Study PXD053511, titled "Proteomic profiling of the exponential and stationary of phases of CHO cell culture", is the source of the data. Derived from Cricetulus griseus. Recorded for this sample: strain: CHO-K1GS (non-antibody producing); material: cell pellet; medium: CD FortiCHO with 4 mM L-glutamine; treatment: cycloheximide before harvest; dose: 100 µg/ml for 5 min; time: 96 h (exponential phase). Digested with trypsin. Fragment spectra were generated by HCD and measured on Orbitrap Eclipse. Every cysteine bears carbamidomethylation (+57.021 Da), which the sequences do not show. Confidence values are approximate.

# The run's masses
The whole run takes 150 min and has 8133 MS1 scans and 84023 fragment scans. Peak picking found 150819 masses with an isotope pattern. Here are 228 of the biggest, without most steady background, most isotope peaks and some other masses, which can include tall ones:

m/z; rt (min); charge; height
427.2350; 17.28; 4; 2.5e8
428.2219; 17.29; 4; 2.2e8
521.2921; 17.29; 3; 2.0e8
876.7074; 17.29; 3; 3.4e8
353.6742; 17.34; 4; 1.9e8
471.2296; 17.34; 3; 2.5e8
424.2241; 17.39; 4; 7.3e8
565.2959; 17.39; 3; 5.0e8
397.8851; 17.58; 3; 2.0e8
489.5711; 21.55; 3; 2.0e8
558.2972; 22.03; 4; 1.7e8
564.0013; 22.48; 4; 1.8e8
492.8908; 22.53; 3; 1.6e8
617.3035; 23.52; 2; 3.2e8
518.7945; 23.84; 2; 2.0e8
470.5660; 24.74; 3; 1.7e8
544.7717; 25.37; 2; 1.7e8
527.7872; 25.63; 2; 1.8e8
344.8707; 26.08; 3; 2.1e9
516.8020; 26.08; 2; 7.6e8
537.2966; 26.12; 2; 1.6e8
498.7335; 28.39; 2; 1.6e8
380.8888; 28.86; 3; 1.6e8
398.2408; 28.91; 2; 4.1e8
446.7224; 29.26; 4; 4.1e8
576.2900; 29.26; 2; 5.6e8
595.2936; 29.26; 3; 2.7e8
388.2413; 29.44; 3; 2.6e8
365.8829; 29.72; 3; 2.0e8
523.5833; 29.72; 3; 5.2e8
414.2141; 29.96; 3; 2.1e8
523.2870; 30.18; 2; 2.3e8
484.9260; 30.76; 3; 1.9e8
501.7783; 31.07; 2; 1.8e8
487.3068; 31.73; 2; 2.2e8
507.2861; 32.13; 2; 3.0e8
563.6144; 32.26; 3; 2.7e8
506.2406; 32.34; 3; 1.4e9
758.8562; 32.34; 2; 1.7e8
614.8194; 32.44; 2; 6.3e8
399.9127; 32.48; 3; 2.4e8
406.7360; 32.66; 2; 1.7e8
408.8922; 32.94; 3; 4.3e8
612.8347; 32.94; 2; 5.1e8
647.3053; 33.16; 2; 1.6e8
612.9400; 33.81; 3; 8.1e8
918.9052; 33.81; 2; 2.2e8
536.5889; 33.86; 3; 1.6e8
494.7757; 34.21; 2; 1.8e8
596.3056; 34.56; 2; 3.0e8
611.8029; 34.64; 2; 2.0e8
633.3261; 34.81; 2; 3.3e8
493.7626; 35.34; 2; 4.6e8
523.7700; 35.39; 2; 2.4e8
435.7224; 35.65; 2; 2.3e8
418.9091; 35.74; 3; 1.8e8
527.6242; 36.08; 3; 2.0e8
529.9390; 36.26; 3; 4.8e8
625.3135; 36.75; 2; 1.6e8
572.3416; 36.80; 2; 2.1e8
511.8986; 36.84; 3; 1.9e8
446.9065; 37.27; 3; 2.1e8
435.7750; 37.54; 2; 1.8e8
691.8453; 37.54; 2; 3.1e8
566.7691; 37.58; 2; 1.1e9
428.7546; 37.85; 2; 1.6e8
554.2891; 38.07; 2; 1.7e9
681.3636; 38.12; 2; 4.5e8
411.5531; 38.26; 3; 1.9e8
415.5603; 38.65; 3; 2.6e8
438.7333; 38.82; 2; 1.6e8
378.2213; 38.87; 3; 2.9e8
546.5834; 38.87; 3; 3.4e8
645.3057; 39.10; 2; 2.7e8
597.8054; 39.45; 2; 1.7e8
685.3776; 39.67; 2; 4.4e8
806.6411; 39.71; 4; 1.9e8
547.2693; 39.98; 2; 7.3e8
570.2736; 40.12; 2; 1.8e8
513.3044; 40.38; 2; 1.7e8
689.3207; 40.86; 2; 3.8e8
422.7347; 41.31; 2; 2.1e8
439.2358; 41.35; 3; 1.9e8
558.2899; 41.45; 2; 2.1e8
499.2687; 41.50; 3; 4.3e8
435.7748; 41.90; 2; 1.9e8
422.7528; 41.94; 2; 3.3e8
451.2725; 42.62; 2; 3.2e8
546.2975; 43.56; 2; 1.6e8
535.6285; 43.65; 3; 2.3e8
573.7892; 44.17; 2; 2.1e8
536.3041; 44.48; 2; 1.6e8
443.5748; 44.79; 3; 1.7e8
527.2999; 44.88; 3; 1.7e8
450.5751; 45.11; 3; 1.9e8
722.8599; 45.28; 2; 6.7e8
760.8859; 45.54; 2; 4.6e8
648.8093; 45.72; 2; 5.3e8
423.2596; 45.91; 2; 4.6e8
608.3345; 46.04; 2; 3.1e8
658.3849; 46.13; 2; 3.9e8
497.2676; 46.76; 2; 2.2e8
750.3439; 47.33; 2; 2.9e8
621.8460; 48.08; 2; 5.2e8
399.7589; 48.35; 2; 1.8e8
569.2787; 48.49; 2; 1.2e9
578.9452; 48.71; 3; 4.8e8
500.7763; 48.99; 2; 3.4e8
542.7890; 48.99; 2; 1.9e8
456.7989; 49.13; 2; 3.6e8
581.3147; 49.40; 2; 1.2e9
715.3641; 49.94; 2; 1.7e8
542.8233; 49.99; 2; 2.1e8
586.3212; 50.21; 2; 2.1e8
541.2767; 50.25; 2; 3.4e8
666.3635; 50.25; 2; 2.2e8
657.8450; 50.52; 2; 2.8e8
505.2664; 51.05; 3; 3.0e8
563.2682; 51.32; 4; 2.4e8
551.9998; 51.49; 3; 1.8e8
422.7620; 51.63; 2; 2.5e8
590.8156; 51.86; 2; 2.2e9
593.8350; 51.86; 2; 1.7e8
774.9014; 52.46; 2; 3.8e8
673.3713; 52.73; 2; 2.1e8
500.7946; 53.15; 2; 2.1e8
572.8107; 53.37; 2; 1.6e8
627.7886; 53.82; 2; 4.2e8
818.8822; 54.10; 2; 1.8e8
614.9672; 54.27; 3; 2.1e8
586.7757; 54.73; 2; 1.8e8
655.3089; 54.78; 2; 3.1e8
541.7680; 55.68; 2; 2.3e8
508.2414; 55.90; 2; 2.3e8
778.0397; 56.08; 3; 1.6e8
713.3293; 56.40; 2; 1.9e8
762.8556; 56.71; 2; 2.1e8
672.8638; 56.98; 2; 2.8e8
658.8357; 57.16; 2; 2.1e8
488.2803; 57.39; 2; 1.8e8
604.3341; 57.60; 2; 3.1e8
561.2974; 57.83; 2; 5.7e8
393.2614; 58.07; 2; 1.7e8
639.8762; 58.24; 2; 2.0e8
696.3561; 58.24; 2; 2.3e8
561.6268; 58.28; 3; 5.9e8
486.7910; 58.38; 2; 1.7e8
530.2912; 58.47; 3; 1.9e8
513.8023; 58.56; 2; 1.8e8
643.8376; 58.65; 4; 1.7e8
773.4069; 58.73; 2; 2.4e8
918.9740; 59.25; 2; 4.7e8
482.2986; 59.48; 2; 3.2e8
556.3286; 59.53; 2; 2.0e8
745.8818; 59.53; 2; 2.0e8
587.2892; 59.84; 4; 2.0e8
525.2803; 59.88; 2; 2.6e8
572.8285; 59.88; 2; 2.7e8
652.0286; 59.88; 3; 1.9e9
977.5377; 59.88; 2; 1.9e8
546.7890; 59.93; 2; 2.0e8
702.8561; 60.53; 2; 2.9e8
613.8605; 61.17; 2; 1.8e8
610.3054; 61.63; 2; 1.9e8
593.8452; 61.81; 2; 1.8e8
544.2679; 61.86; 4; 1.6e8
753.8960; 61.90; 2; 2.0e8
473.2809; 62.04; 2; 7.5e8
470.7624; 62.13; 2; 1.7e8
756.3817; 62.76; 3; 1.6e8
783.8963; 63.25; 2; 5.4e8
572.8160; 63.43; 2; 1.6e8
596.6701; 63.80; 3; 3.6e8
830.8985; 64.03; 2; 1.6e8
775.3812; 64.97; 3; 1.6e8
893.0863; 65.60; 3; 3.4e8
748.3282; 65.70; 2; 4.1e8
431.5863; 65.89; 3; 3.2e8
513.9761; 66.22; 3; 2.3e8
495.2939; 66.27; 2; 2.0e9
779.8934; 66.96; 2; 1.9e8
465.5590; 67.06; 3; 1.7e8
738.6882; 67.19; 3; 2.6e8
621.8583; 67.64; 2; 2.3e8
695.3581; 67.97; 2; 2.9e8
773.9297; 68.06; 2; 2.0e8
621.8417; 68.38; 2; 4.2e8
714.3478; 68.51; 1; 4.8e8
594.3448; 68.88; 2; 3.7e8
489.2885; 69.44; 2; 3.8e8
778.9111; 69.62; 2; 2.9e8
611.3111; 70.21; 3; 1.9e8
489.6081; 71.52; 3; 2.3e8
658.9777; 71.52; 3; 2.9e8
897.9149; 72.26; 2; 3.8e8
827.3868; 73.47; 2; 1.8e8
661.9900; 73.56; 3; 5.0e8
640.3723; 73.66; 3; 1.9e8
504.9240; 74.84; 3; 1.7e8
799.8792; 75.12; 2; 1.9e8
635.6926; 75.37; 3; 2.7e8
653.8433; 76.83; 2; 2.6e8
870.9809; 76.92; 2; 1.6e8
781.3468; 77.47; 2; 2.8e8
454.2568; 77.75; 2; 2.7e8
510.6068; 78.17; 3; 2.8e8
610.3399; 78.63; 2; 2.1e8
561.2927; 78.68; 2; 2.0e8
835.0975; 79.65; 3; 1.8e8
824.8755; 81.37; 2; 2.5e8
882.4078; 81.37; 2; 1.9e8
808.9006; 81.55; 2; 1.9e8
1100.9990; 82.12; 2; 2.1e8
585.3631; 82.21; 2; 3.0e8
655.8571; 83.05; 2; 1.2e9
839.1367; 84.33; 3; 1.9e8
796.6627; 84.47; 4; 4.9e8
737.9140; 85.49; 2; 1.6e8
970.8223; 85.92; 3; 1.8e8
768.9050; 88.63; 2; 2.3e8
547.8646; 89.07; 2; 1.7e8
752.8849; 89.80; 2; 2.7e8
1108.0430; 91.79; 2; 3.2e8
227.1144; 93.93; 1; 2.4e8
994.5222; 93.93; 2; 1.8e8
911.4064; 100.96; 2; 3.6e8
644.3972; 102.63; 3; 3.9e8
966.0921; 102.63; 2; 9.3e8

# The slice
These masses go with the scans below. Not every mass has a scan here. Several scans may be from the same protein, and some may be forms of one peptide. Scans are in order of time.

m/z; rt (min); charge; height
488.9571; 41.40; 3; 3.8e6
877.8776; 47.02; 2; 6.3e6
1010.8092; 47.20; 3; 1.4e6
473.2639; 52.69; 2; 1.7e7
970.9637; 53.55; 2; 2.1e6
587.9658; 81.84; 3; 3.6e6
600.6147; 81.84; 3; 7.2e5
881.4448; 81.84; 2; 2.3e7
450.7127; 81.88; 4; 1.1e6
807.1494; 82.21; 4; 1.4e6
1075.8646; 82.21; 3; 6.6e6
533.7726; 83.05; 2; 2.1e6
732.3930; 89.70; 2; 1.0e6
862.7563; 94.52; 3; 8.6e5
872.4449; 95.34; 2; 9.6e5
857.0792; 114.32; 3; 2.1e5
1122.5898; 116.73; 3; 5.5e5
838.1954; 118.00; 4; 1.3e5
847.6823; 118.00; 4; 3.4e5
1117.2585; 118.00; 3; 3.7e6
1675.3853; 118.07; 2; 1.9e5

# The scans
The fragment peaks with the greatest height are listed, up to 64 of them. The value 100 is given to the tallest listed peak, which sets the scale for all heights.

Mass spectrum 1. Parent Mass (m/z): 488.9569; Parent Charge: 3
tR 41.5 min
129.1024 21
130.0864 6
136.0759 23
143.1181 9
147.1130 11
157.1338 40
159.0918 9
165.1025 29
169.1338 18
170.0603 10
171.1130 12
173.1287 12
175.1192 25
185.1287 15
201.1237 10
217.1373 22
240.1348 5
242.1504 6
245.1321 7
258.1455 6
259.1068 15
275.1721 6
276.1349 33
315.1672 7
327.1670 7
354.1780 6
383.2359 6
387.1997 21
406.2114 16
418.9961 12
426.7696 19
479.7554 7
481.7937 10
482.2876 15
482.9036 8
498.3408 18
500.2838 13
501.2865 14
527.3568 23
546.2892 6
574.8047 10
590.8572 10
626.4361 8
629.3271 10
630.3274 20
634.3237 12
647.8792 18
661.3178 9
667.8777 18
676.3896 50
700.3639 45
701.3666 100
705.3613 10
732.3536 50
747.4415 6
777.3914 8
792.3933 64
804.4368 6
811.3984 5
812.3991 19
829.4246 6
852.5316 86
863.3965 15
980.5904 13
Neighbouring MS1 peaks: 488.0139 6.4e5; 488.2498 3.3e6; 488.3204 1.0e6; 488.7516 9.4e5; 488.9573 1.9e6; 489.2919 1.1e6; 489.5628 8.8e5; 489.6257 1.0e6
Interpreted peaks:
y1: 175.1192
y4: 498.3408
y5: 626.4361
y7: 852.5316
y7^2: 426.7696
y8: 980.5904
y10^2: 590.8572
y11^2: 647.8792
y12^2: 676.3896
b2: 171.1130
y8-18^2: 481.7937
y8-17^2: 482.2876
y12-17^2: 667.8777
b4-18: 354.1780
a2: 143.1181
int NSL: 315.1672
Interpretation: LGNSLQPEKPLIR (near certain, 99%)
Apparently also in the isolation window: FQAEIPDR, charge 2, m/z 488.25; its peaks: b2 276.1349, y3 387.1997, y4 500.2838, y5 629.3271, y6 700.3639

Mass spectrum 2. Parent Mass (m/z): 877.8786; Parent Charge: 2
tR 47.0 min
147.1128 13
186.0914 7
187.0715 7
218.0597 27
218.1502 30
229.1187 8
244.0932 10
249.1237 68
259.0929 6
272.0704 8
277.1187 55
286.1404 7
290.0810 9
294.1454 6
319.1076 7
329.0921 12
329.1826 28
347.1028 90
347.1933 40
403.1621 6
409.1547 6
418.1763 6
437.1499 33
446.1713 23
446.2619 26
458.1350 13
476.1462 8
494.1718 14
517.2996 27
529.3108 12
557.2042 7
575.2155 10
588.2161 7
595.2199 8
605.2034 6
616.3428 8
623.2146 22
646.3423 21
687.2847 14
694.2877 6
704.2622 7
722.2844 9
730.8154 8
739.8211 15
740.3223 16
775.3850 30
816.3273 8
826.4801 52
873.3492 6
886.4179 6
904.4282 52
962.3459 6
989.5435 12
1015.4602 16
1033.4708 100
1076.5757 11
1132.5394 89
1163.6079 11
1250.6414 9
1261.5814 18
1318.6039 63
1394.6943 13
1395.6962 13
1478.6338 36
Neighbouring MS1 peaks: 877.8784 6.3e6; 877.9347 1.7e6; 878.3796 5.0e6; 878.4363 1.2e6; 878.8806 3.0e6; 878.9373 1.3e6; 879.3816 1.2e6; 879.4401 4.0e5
Interpreted peaks:
y1: 147.1128
y2: 218.1502
y3: 347.1933
y4: 446.2619
y5: 517.2996
y6: 646.3423
y7: 775.3850
y8: 904.4282
y9: 1033.4708
y10: 1132.5394
y11: 1261.5814
y12: 1318.6039
y13: 1478.6338
y13^2: 739.8211
b2: 277.1187
b3: 437.1499
b4: 494.1718
b5: 623.2146
b6: 722.2844
y3-18: 329.1826
y8-18: 886.4179
y9-18: 1015.4602
y13-18^2: 730.8154
b5-18: 605.2034
a2: 249.1237
a3: 409.1547
a5: 595.2199
a6: 694.2877
int GE: 187.0715
int CG: 218.0597
int EV: 229.1187
int EE: 259.0929
int EC-18: 272.0704
int GEV: 286.1404
int EC: 290.0810
int ECG-18: 329.0921
int ECG: 347.1028
int CGEV: 446.1713
int ECGE: 476.1462
y13^2 13C: 740.3223
Interpretation: FECGEVEEEEAVEAK (near certain, 99%)
Apparently also in the isolation window: SSSVGSSSSYPISPAVSR, charge 2, m/z 877.93; its peaks: y5 529.3108, y6 616.3428, y8 826.4801, y9 989.5435, y10 1076.5757, y11 1163.6079, y12 1250.6414, y14 1394.6943

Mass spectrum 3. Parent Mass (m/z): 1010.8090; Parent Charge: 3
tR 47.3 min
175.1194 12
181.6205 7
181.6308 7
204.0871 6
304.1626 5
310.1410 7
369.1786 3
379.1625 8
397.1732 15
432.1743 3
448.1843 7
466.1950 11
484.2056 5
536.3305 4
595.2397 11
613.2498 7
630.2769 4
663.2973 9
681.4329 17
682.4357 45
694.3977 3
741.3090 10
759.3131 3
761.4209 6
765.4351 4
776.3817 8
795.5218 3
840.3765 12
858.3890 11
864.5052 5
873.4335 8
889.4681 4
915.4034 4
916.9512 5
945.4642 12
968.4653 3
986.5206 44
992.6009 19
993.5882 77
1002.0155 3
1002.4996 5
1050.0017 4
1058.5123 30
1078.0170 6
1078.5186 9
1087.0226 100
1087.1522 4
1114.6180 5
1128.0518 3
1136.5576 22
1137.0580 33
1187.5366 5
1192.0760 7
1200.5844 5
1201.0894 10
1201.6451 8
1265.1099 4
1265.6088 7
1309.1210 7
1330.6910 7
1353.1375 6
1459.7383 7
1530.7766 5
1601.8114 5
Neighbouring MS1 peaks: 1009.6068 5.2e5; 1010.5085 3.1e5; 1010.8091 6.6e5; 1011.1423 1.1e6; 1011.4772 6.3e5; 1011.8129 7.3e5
Interpreted peaks:
y1: 175.1194
y2: 304.1626
y5: 663.2973
y6: 776.3817
y7: 889.4681
y8: 986.5206
y9: 1114.6180
y10: 1201.6451
y11: 1330.6910
y12: 1459.7383
y13: 1530.7766
y14: 1601.8114
y16^2: 873.4335
y17^2: 916.9512
y18^2: 945.4642
y20^2: 1058.5123
y21^2: 1087.0226
y22^2: 1136.5576
y23^2: 1200.5844
y24^2: 1265.1099
b7: 759.3131
b8: 858.3890
b9: 915.4034
y20-17^2: 1050.0017
y21-18^2: 1078.0170
y21-17^2: 1078.5186
y22-17^2: 1128.0518
y23-17^2: 1192.0760
b3-18: 310.1410
b4-18: 397.1732
b5-18: 484.2056
b6-18: 613.2498
b7-18: 741.3090
b8-18: 840.3765
int SSEQ: 432.1743
int PTSSEQ: 630.2769
y22^2 13C: 1137.0580
y23^2 13C: 1201.0894
y24^2 13C: 1265.6088
Interpretation: EPTSSEQVGPEGSGSAAEESKPILTEEER (near certain, 99%)

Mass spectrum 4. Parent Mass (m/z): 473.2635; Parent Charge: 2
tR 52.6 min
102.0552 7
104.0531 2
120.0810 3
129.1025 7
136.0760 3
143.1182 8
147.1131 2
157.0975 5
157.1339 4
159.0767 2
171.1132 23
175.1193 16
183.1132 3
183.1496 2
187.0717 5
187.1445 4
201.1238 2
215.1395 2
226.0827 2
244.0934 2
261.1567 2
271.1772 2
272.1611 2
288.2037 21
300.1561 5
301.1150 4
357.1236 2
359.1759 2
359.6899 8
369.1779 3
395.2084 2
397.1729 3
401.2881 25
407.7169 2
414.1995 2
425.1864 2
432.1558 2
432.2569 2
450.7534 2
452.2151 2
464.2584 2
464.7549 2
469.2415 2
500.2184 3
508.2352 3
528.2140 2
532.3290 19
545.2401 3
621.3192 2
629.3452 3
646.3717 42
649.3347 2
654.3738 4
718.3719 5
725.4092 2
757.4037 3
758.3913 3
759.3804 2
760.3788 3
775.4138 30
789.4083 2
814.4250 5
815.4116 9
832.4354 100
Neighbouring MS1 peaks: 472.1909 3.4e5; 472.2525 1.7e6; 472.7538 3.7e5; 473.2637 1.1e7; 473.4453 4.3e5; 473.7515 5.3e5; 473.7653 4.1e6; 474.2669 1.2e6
Interpreted peaks:
y1: 175.1193
y2: 288.2037
y3: 401.2881
y4: 532.3290
y5: 646.3717
y6: 775.4138
y7: 832.4354
b2: 171.1132
b3: 300.1561
b4: 414.1995
b5: 545.2401
y2-17: 271.1772
y5-17: 629.3452
y6-18: 757.4037
y6-17: 758.3913
y7-18: 814.4250
y7-17: 815.4116
y7-18^2: 407.7169
b4-17: 397.1729
b5-17: 528.2140
a2: 143.1182
a3: 272.1611
precursor-18^2: 464.2584
precursor-17^2: 464.7549
int GE-28: 159.0767
int GE: 187.0717
int EN-18: 226.0827
int EN: 244.0934
int GEN: 301.1150
int NMI: 359.1759
int GENM: 432.1558
Imm-E: 102.0552
Imm-M: 104.0531
Interpretation: LGENMILR (near certain, 99%)

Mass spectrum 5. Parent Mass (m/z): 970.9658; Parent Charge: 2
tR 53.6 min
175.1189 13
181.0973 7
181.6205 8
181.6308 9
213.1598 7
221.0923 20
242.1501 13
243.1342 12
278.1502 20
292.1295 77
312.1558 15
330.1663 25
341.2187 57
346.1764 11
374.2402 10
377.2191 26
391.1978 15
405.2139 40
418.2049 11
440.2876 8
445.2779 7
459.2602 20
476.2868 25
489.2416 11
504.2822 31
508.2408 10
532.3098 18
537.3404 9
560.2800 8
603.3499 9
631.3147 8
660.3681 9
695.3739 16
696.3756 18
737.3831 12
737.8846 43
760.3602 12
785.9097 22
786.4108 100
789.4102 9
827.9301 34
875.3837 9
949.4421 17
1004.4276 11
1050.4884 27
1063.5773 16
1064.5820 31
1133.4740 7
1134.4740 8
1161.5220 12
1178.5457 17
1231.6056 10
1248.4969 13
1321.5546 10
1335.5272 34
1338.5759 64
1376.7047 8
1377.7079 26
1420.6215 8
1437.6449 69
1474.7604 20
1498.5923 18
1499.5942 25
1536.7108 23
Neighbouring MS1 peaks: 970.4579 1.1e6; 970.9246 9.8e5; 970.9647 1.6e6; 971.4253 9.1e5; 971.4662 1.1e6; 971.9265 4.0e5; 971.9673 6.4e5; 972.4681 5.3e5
Interpreted peaks:
y3: 374.2402
y4: 445.2779
y5: 532.3098
y6: 660.3681
y7: 789.4102
y8: 949.4421
y9: 1050.4884
y10: 1178.5457
y11: 1338.5759
y12: 1437.6449
y13: 1536.7108
b2: 221.0923
b3: 292.1295
b4: 405.2139
b5: 504.2822
b6: 603.3499
y10-17: 1161.5220
y11-17: 1321.5546
y12-17: 1420.6215
a4: 377.2191
a5: 476.2868
int GAL: 242.1501
int GALV: 341.2187
Interpretation: YGALVVCQTCEQSANLK (near certain, 99%)

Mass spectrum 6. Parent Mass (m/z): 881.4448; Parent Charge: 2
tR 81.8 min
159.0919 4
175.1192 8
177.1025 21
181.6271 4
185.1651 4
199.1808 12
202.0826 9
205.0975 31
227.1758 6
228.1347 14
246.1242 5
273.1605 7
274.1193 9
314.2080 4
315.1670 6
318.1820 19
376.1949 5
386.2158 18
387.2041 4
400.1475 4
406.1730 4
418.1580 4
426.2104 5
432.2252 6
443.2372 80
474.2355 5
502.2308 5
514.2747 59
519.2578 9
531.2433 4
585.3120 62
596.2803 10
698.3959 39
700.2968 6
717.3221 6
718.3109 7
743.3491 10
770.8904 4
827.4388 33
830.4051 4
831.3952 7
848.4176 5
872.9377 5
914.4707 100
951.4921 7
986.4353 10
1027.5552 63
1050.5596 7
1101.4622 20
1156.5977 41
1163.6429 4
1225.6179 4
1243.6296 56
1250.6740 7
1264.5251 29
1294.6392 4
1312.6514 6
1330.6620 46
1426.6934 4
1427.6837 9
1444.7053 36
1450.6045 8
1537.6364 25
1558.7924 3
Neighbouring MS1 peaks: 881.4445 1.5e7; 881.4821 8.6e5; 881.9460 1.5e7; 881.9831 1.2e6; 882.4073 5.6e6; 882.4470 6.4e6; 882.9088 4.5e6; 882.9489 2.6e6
Interpreted peaks:
y1: 175.1192
y3: 386.2158
y4: 443.2372
y5: 514.2747
y6: 585.3120
y7: 698.3959
y8: 827.4388
y9: 914.4707
y10: 1027.5552
y11: 1156.5977
y12: 1243.6296
y13: 1330.6620
y14: 1444.7053
b2: 205.0975
b3: 318.1820
b4: 432.2252
b5: 519.2578
b8: 848.4176
y4-17: 426.2104
y12-18: 1225.6179
y13-18: 1312.6514
y14-18: 1426.6934
y14-17: 1427.6837
y15-17^2: 770.8904
b5-17: 502.2308
b7-18: 717.3221
b7-17: 718.3109
b8-18: 830.4051
b8-17: 831.3952
a2: 177.1025
precursor-17^2: 872.9377
int NS: 202.0826
int LN: 228.1347
int LNS: 315.1670
int NSSE: 418.1580
Interpretation: GFLNSSELSELAAGPNR (near certain, 99%)
Apparently also in the isolation window: LISWYDNEFGYSNR, charge 2, m/z 882.41; its peaks: b2 227.1758, b3 314.2080, y3 376.1949, y5 596.2803, y6 743.3491, y8 986.4353, y9 1101.4622, y10 1264.5251, y11 1450.6045, y12 1537.6364

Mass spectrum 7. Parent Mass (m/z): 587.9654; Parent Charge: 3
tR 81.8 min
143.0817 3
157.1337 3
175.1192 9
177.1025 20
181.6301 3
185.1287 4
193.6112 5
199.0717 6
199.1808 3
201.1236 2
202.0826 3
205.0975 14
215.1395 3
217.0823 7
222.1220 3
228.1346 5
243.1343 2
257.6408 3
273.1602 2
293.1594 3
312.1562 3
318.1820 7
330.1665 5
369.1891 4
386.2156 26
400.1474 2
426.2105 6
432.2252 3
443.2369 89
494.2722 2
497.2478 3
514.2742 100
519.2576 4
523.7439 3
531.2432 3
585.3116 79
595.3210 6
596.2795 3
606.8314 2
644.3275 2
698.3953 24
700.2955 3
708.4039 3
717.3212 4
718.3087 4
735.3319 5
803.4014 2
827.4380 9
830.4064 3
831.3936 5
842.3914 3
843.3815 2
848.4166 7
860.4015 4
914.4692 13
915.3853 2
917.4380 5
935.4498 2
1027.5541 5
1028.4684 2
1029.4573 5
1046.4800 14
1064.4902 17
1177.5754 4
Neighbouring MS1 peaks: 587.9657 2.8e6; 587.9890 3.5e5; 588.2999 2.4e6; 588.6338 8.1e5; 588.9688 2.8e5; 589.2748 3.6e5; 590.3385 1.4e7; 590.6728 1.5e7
Same neutral mass as scan 6, in a different charge state and at about the same time. The peaks in common include scan 6's y3, y4, y5, y6, y7, y8, y9 and y10.
Interpreted peaks:
y1: 175.1192
y3: 386.2156
y3^2: 193.6112
y4: 443.2369
y4^2: 222.1220
y5: 514.2742
y5^2: 257.6408
y6: 585.3116
y6^2: 293.1594
y7: 698.3953
y8: 827.4380
y9: 914.4692
y10: 1027.5541
b2: 205.0975
b3: 318.1820
b4: 432.2252
b5: 519.2576
b7: 735.3319
b8: 848.4166
b9: 935.4498
b10: 1064.4902
b11: 1177.5754
y3-17: 369.1891
y4-17: 426.2105
y5-17: 497.2478
b7-18: 717.3212
b7-17: 718.3087
b8-18: 830.4064
b8-17: 831.3936
b9-18: 917.4380
b10-18: 1046.4800
a2: 177.1025
int AA: 143.0817
int LA-28: 157.1337
int LA: 185.1287
int SE-18: 199.0717
int LS: 201.1236
int NS: 202.0826
int EL-28: 215.1395
int SE: 217.0823
int LN: 228.1346
int EL: 243.1343
int SEL-18: 312.1562
int SEL: 330.1665
Interpretation: GFLNSSELSELAAGPNR (near certain, 99%)

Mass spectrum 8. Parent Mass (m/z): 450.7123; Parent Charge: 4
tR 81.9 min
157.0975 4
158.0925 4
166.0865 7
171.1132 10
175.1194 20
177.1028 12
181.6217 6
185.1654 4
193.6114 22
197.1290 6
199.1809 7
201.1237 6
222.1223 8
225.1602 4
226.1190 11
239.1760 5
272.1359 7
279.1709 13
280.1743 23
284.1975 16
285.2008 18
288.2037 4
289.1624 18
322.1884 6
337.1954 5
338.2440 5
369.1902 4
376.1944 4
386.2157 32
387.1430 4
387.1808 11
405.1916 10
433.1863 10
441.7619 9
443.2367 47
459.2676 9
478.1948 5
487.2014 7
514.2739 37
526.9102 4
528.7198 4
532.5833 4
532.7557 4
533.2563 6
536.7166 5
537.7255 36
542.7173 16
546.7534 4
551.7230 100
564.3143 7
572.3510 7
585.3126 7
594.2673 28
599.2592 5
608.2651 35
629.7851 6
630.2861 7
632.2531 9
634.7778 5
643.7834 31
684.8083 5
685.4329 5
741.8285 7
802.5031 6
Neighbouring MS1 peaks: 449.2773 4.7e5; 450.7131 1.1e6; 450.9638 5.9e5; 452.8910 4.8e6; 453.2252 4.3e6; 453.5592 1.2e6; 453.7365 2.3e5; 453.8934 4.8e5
Against scan 6, this peptide measures about 37.95 Da heavier. Recurring here: scan 6's y1, y3, y4, y5 and y6.
Interpreted peaks:
y1: 175.1194
y2: 289.1624
y3: 386.2157
y3^2: 193.6114
y4: 443.2367
y4^2: 222.1223
y5: 514.2739
y6: 585.3126
y13^2: 684.8083
y14^2: 741.8285
y1-17: 158.0925
y2-17: 272.1359
y3-17: 369.1902
a2: 177.1028
int AGP: 226.1190
Interpretation: GFLNSSELSELAAGPNR and a calcium ion in place of two protons (+37.947 Da), position not fixed by the fragments (very likely, 90%)

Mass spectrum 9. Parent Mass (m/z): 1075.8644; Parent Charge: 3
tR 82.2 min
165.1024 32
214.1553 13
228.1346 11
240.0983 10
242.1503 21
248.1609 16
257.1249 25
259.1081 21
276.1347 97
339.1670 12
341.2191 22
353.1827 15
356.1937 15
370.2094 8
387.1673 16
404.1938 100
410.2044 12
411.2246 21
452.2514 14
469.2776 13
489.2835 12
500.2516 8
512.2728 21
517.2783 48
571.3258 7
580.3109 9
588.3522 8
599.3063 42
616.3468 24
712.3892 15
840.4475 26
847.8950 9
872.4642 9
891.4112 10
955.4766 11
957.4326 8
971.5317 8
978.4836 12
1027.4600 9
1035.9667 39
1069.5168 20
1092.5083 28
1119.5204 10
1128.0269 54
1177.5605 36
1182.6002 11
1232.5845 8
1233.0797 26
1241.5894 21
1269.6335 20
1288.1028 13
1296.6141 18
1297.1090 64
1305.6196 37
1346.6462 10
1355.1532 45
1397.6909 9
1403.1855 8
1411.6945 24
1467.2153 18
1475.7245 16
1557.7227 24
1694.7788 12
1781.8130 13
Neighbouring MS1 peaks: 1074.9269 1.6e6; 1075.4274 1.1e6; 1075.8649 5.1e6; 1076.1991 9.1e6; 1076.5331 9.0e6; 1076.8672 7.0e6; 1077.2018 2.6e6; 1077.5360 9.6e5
Interpreted peaks:
y2: 248.1609
y3: 411.2246
y4: 512.2728
y5: 599.3063
y6: 712.3892
y7: 840.4475
y8: 955.4766
y9: 1069.5168
y10: 1182.6002
y11: 1269.6335
y12: 1397.6909
y13: 1557.7227
y14: 1694.7788
y14^2: 847.8950
y15: 1781.8130
y15^2: 891.4112
y18^2: 1035.9667
y19^2: 1092.5083
y20^2: 1128.0269
y21^2: 1177.5605
y22^2: 1241.5894
y23^2: 1305.6196
y24^2: 1355.1532
y25^2: 1411.6945
y26^2: 1475.7245
b2: 276.1347
b3: 404.1938
b4: 517.2783
b5: 616.3468
b7: 872.4642
b8: 971.5317
y18-17^2: 1027.4600
y20-17^2: 1119.5204
y22-18^2: 1232.5845
y22-17^2: 1233.0797
y23-18^2: 1296.6141
y23-17^2: 1297.1090
y24-17^2: 1346.6462
y25-17^2: 1403.1855
y26-17^2: 1467.2153
b2-17: 259.1081
b3-17: 387.1673
b4-17: 500.2516
a4: 489.2835
a5: 588.3522
int QL-28: 214.1553
int VQ: 228.1346
int QL: 242.1503
int QQ: 257.1249
int QLV: 341.2191
int VQQ: 356.1937
int QQL: 370.2094
int QQLV: 469.2776
Interpretation: FQQLVQQVALGTMSHCQSLNDQLSTYTK (near certain, 99%)

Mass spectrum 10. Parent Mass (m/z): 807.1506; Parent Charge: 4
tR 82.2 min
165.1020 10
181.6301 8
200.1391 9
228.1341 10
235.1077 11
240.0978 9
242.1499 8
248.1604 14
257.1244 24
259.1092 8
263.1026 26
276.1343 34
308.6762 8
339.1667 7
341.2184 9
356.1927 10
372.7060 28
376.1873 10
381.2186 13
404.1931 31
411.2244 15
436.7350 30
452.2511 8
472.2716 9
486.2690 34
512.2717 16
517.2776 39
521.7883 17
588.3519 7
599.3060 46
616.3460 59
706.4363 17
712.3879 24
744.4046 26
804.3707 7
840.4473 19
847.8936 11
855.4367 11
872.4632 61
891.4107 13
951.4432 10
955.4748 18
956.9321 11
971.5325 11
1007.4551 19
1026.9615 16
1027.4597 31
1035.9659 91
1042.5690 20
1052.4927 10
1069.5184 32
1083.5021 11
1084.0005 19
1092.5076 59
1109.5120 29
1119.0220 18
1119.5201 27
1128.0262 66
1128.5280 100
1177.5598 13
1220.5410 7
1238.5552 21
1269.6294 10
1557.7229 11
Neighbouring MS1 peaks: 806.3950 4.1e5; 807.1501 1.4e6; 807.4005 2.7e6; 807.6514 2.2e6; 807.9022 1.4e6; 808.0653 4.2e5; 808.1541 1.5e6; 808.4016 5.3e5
The same neutral mass as scan 9, in a different charge state and at about the same time. Recurring here: scan 9's y11, y13, y14^2, y15^2, y18^2, y19^2, y20^2 and y21^2.
Interpreted peaks:
y2: 248.1604
y3: 411.2244
y4: 512.2717
y5: 599.3060
y6: 712.3879
y7: 840.4473
y8: 955.4748
y9: 1069.5184
y11: 1269.6294
y13: 1557.7229
y14^2: 847.8936
y15^2: 891.4107
y16^2: 956.9321
y17^2: 1007.4551
y18^2: 1035.9659
y19^2: 1092.5076
y20^2: 1128.0262
y21^2: 1177.5598
b2: 276.1343
b3: 404.1931
b4: 517.2776
b5: 616.3460
b6: 744.4046
b7: 872.4632
b8: 971.5325
b9: 1042.5690
y9-17: 1052.4927
y18-18^2: 1026.9615
y18-17^2: 1027.4597
y19-18^2: 1083.5021
y19-17^2: 1084.0005
y20-18^2: 1119.0220
y20-17^2: 1119.5201
b2-17: 259.1092
b7-17: 855.4367
a5: 588.3519
int VQ-28: 200.1391
int VQ: 228.1341
int QL: 242.1499
int QQ: 257.1244
int QLV: 341.2184
int VQQ: 356.1927
y20^2 13C: 1128.5280
Interpretation: FQQLVQQVALGTMSHCQSLNDQLSTYTK (near certain, 99%)

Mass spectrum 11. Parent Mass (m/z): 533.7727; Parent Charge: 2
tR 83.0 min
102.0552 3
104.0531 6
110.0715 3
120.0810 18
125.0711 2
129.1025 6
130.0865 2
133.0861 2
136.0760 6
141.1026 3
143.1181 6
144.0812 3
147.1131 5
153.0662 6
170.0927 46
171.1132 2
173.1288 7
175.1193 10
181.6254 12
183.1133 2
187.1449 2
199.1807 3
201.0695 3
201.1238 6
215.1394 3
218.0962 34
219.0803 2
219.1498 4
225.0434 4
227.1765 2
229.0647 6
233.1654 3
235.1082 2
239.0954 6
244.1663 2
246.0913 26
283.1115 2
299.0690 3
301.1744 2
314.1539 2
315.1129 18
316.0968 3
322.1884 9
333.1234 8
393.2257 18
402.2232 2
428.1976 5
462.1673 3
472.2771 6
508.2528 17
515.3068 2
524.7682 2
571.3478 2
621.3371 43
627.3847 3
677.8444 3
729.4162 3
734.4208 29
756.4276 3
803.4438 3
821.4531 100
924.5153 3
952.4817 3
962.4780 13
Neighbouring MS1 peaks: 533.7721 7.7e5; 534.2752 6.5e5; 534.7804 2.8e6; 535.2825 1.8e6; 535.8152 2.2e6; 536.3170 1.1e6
Interpreted peaks:
y1: 175.1193
y2: 322.1884
y3: 393.2257
y4: 508.2528
y5: 621.3371
y6: 734.4208
y7: 821.4531
b2: 246.0913
b3: 333.1234
y7-18: 803.4438
y7-18^2: 402.2232
b2-17: 229.0647
b3-18: 315.1129
b3-17: 316.0968
b4-18: 428.1976
a2: 218.0962
precursor-18^2: 524.7682
int SI-28: 173.1288
int SI-18: 183.1133
int IL-28: 199.1807
int MS-18: 201.0695
int SI: 201.1238
int MS: 219.0803
int IL: 227.1765
Imm-M: 104.0531
Imm-F: 120.0810
Interpretation: NMSILDAFR (near certain, 99%)

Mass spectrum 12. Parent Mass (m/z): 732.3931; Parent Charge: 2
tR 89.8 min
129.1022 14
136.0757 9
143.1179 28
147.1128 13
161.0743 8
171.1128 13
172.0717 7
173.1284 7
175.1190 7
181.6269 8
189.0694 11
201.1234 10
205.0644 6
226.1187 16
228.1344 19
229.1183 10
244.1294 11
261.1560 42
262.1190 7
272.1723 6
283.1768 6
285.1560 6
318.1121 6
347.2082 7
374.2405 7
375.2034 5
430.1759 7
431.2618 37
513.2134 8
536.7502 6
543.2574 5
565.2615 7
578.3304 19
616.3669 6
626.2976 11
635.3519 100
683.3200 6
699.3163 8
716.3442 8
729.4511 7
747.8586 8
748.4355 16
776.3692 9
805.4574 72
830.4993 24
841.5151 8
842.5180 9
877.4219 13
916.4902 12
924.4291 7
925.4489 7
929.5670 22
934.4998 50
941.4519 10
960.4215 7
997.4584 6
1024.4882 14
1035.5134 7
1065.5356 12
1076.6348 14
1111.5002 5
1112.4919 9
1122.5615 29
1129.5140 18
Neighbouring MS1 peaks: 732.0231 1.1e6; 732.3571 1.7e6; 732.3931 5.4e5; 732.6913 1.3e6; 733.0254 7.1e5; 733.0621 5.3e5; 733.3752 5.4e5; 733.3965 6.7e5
Interpreted peaks:
y1: 147.1128
y5: 616.3669
y6: 729.4511
y7: 830.4993
y8: 929.5670
y9: 1076.6348
b2: 172.0717
y1-18: 129.1022
Interpretation: GNDTFVTLNEILK (very likely, 90%)
Apparently also in the isolation window: GIGMGNLGPAGM(ox)GMEGIGFGINK, charge 3, m/z 732.02; its peaks: b2 171.1128, b3 228.1344, y2 261.1560, y3 374.2405, y4 431.2618, y5 578.3304, y6 635.3519, y7 748.4355, y8 805.4574, y9 934.4998, y10 1065.5356, y11 1122.5615, b13 1129.5140

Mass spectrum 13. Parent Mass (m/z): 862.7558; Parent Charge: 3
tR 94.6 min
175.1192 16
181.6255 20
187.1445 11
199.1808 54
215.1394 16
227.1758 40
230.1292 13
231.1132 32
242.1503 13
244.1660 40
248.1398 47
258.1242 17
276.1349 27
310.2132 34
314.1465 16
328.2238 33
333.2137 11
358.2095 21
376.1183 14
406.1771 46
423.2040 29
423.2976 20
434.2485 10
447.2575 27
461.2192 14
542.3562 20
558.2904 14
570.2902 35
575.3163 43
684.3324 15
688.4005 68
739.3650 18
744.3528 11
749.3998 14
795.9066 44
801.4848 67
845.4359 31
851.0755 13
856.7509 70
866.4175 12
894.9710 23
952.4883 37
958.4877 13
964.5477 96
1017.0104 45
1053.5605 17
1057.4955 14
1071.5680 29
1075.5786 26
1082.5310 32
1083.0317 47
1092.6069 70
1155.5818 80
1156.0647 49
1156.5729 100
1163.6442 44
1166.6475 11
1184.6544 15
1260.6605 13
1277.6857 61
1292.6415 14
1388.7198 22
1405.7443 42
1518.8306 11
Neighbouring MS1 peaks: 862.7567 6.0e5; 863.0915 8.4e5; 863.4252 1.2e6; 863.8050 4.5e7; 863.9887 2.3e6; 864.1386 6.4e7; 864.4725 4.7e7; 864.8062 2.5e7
Interpreted peaks:
y2: 244.1660
y3: 358.2095
y5: 570.2902
y6: 684.3324
y10: 1155.5818
y11: 1292.6415
y13^2: 739.3650
y14^2: 795.9066
y15^2: 845.4359
y16^2: 894.9710
y17^2: 952.4883
y18^2: 1017.0104
y19^2: 1082.5310
y20^2: 1156.0647
b2: 276.1349
b3: 423.2040
b2-18: 258.1242
b3-17: 406.1771
a2: 248.1398
precursor-18^3: 856.7509
int MED: 376.1183
y19^2 13C: 1083.0317
y20^2 13C: 1156.5729
Interpretation: QFFMEDVVLANHPNLFNPDNPK (near certain, 99%)

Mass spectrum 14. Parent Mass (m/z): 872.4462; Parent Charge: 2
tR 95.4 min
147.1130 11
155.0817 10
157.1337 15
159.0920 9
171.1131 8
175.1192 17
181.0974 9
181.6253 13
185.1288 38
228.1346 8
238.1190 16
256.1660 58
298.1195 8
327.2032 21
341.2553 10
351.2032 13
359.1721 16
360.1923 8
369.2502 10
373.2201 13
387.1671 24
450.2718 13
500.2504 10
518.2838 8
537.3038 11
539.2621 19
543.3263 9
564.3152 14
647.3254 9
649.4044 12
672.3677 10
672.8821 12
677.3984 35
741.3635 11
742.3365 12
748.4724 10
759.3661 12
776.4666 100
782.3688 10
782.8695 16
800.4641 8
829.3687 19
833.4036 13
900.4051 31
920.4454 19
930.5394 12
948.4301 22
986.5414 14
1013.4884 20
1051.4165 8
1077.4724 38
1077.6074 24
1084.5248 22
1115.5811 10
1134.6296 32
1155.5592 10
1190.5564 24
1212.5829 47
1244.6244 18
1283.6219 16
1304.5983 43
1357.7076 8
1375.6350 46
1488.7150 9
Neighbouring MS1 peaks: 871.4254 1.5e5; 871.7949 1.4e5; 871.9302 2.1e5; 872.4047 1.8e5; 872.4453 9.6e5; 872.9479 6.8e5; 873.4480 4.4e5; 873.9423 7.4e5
Interpreted peaks:
y1: 147.1130
y4: 518.2838
y5: 647.3254
y6: 833.4036
y7: 948.4301
y8: 1077.4724
y9: 1190.5564
y10: 1304.5983
y11: 1375.6350
y12: 1488.7150
b2: 185.1288
b3: 256.1660
b4: 369.2502
b6-17: 537.3038
b7-18: 649.4044
a2: 157.1337
a4: 341.2553
int AALA: 327.2032
Imm-W: 159.0920
Interpretation: LAALANLEDWEELEK (near certain, 99%)

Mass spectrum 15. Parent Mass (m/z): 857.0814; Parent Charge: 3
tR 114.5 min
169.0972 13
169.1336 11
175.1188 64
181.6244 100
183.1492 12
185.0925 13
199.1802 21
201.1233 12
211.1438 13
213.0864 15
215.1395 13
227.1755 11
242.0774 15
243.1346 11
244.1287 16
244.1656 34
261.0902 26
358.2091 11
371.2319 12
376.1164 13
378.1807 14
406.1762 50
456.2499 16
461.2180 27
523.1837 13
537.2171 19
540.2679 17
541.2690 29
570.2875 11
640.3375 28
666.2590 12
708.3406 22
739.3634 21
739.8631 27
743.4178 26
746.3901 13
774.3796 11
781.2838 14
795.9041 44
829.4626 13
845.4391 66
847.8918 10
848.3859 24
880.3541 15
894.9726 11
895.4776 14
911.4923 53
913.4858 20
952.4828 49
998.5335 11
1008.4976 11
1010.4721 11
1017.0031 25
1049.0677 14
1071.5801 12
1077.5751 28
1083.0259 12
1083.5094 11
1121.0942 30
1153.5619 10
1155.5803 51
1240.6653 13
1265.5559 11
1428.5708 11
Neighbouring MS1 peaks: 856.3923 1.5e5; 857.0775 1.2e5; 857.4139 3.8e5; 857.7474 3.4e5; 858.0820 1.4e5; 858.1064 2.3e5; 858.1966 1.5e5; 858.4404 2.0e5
Compared with scan 13, the neutral mass is about 17.02 Da lighter. Recurring here: that scan's y5, y10, y13^2, y14^2, y15^2, y16^2, y17^2 and y18^2. Moved by the same mass: scan 13's b3 to 406.1762.
Interpreted peaks:
y2: 244.1656
y3: 358.2091
y5: 570.2875
y10: 1155.5803
y13^2: 739.3634
y14^2: 795.9041
y15^2: 845.4391
y16^2: 894.9726
y17^2: 952.4828
y18^2: 1017.0031
b3: 406.1762
b4: 537.2171
b5: 666.2590
b6: 781.2838
b7: 880.3541
y18-17^2: 1008.4976
a3: 378.1807
int MED: 376.1164
int FMED: 523.1837
y13^2 13C: 739.8631
y16^2 13C: 895.4776
Interpretation: (pyro)-QFFMEDVVLANHPNLFNPDNPK (near certain, 99%)

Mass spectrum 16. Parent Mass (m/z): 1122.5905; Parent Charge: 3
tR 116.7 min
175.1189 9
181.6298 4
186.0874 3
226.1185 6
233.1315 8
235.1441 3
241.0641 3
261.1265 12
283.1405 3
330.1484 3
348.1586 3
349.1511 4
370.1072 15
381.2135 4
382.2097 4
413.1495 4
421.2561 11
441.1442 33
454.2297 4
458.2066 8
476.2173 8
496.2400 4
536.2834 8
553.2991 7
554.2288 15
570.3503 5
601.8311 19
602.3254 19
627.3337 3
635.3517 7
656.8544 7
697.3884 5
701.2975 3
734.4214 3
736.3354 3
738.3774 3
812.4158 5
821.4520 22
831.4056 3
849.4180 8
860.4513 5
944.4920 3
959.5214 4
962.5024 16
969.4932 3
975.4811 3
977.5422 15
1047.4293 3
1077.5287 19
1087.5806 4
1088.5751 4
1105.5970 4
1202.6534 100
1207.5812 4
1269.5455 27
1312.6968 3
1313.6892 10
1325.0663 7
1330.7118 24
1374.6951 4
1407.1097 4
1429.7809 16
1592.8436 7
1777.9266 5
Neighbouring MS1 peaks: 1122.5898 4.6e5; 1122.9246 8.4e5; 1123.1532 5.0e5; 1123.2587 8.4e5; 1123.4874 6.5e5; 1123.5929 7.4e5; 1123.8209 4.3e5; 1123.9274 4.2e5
Interpreted peaks:
y1: 175.1189
y3: 421.2561
y4: 536.2834
y5: 635.3517
y6: 734.4214
y7: 821.4520
y9: 977.5422
y10: 1105.5970
y10^2: 553.2991
y11: 1202.6534
y11^2: 601.8311
y12: 1330.7118
y13: 1429.7809
y14: 1592.8436
y16: 1777.9266
b2: 261.1265
b3: 348.1586
b4: 476.2173
b6: 736.3354
b7: 849.4180
b8: 962.5024
b9: 1077.5287
b12: 1374.6951
y10-18: 1087.5806
y10-17: 1088.5751
y12-18: 1312.6968
y12-17: 1313.6892
y12-18^2: 656.8544
b3-18: 330.1484
b4-18: 458.2066
b7-18: 831.4056
b8-18: 944.4920
a2: 233.1315
int GQ: 186.0874
int QP: 226.1185
int PQG: 283.1405
int GQY: 349.1511
int PQGV: 382.2097
Interpretation: M(ox)LSQPYLLDPSITLGQYVQPQGVSVVDFVR (near certain, 99%)

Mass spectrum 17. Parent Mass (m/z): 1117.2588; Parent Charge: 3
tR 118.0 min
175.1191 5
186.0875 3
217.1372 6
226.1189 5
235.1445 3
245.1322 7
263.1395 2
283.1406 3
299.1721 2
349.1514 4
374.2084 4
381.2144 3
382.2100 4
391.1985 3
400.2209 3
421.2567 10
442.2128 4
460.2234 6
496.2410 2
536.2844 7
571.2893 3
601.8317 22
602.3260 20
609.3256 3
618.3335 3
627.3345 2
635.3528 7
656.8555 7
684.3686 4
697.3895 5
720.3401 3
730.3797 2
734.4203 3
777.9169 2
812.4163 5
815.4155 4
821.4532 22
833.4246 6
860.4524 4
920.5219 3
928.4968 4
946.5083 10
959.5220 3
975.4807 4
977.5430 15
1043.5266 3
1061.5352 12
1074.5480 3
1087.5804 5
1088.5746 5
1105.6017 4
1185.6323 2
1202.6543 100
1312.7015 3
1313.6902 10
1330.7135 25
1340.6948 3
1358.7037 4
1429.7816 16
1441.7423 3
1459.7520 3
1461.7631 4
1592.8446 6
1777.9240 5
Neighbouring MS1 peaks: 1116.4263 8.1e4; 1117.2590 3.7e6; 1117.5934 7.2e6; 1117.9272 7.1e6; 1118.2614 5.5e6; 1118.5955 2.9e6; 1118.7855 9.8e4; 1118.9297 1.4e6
Relative to scan 16, the neutral mass is about 16.00 Da lighter. Recurring here: that scan's y9, y10, y11, y11^2, y12, y13, y14 and y16. Moved by the same mass: that scan's b2 to 245.1322, b4 to 460.2234, b6 to 720.3401, b7 to 833.4246, b8 to 946.5083.
Interpreted peaks:
y1: 175.1191
y3: 421.2567
y4: 536.2844
y5: 635.3528
y6: 734.4203
y7: 821.4532
y8: 920.5219
y9: 977.5430
y10: 1105.6017
y11: 1202.6543
y11^2: 601.8317
y12: 1330.7135
y13: 1429.7816
y14: 1592.8446
y16: 1777.9240
b2: 245.1322
b4: 460.2234
b6: 720.3401
b7: 833.4246
b8: 946.5083
b9: 1061.5352
b12: 1358.7037
b13: 1459.7520
y10-17: 1088.5746
y11-17: 1185.6323
y12-18: 1312.7015
y12-17: 1313.6902
y12-18^2: 656.8555
b4-18: 442.2128
b7-18: 815.4155
b8-18: 928.4968
b9-18: 1043.5266
b12-18: 1340.6948
b13-18: 1441.7423
a2: 217.1372
int GQ: 186.0875
int QP: 226.1189
int YV-28: 235.1445
int YV: 263.1395
int PQG: 283.1406
int LGQ: 299.1721
int GQY: 349.1514
int PYL: 374.2084
int PQGV: 382.2100
int QYV: 391.1985
int TLGQ: 400.2209
Interpretation: MLSQPYLLDPSITLGQYVQPQGVSVVDFVR (near certain, 99%)

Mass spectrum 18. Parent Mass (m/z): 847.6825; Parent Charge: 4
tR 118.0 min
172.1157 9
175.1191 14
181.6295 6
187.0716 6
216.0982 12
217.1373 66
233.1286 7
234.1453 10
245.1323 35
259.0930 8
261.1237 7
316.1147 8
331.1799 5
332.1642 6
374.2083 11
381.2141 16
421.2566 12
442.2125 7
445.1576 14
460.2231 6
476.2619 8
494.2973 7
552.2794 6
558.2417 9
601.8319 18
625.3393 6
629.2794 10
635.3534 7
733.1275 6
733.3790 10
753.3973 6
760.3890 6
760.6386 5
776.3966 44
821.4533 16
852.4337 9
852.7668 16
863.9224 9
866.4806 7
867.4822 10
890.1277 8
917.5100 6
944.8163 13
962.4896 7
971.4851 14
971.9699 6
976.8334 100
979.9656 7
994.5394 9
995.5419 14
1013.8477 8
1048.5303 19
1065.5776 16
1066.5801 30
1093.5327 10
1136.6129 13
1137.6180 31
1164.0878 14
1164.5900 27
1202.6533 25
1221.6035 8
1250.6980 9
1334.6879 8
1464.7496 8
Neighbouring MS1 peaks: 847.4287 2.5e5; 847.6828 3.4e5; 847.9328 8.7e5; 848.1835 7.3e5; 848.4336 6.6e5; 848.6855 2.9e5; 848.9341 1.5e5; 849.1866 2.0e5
Interpreted peaks:
y1: 175.1191
y3: 421.2566
y5: 635.3534
y7: 821.4533
y11: 1202.6533
y11^2: 601.8319
y22^2: 1221.6035
y24^2: 1334.6879
y26^2: 1464.7496
b2: 245.1323
b3: 332.1642
b4: 460.2231
y21-17^2: 1136.6129
b4-18: 442.2125
a2: 217.1373
int PYL: 374.2083
Interpretation: MLSQPYLLDPSITLGQYVQPQGVSVVDFVR + a calcium ion in place of two protons (+37.947 Da) (site open) (toss-up, 40%)

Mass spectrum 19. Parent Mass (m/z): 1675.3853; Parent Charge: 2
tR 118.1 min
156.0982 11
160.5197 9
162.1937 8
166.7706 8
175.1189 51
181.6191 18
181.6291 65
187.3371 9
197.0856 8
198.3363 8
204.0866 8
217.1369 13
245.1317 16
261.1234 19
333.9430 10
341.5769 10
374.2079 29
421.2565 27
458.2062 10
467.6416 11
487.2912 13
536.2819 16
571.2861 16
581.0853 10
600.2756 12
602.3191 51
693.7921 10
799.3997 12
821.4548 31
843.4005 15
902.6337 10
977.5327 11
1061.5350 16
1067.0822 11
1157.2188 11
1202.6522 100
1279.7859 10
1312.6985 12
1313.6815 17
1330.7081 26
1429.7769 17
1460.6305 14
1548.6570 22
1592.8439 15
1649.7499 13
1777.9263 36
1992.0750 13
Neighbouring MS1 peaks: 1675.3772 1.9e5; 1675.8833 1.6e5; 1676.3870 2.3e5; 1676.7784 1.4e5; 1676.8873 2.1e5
The same neutral mass as scan 17, at another charge and at about the same time. Shared peaks include that scan's y4, y7, y9, y11, y12, y13, y14 and y16.
Interpreted peaks:
y1: 175.1189
y3: 421.2565
y4: 536.2819
y7: 821.4548
y9: 977.5327
y11: 1202.6522
y12: 1330.7081
y13: 1429.7769
y14: 1592.8439
y16: 1777.9263
y18: 1992.0750
b2: 245.1317
b9: 1061.5350
y12-18: 1312.6985
y12-17: 1313.6815
a2: 217.1369
int PY: 261.1234
int PYL: 374.2079
int PYLL: 487.2912
int PYLLD: 602.3191
Interpretation: MLSQPYLLDPSITLGQYVQPQGVSVVDFVR (very likely, 90%)

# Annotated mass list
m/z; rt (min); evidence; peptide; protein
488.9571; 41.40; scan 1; LGNSLQPEKPLIR; Mre11
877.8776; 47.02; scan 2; FECGEVEEEEAVEAK; Tsfm
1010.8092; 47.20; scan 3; EPTSSEQVGPEGSGSAAEESKPILTEEER; UBX domain-containing protein 1 (A0A061IF88)
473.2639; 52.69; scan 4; LGENMILR; Tsfm
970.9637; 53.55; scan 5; YGALVVCQTCEQSANLK; Tsfm
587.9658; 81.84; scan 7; GFLNSSELSELAAGPNR; Tsfm
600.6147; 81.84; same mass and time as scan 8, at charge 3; GFLNSSELSELAAGPNR plus a calcium ion in place of two protons (+37.947 Da), site not determined; Tsfm
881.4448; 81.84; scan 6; GFLNSSELSELAAGPNR; Tsfm
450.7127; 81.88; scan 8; GFLNSSELSELAAGPNR + a calcium ion in place of two protons (+37.947 Da) (site open); Tsfm
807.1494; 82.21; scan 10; FQQLVQQVALGTMSHCQSLNDQLSTYTK; Tsfm
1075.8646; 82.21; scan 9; FQQLVQQVALGTMSHCQSLNDQLSTYTK; Tsfm
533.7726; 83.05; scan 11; NMSILDAFR; Mre11
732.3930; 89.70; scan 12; GNDTFVTLNEILK; Mre11
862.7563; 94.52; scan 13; QFFMEDVVLANHPNLFNPDNPK; Mre11
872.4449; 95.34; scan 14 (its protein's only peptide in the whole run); LAALANLEDWEELEK; Vps16 (rests on one peptide)
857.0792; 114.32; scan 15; (pyro)-QFFMEDVVLANHPNLFNPDNPK; Mre11
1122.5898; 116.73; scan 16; M(ox)LSQPYLLDPSITLGQYVQPQGVSVVDFVR; Tsfm
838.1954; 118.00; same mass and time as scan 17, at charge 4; MLSQPYLLDPSITLGQYVQPQGVSVVDFVR; Tsfm
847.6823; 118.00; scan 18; MLSQPYLLDPSITLGQYVQPQGVSVVDFVR + a calcium ion in place of two protons (+37.947 Da) (site open) (only a guess); Tsfm, if the peptide is right
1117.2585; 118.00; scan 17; MLSQPYLLDPSITLGQYVQPQGVSVVDFVR; Tsfm
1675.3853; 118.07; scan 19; MLSQPYLLDPSITLGQYVQPQGVSVVDFVR; Tsfm

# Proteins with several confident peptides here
- Scans 1, 11, 12, 13 and 15: 4 peptides of Double-strand break repair protein (Mre11, G3HSN6). These scans cover residues 33-45, 306-327, 352-364 and 616-624 of its 705 residues.
- Scans 2, 4, 5, 6, 7, 8, 9, 10, 16, 17 and 19: 6 peptides of Elongation factor Ts, mitochondrial (Tsfm, G3HW62). These scans cover residues 133-177, 192-199, 233-249 and 282-326 of its 326 residues. Scan 18 may belong here too.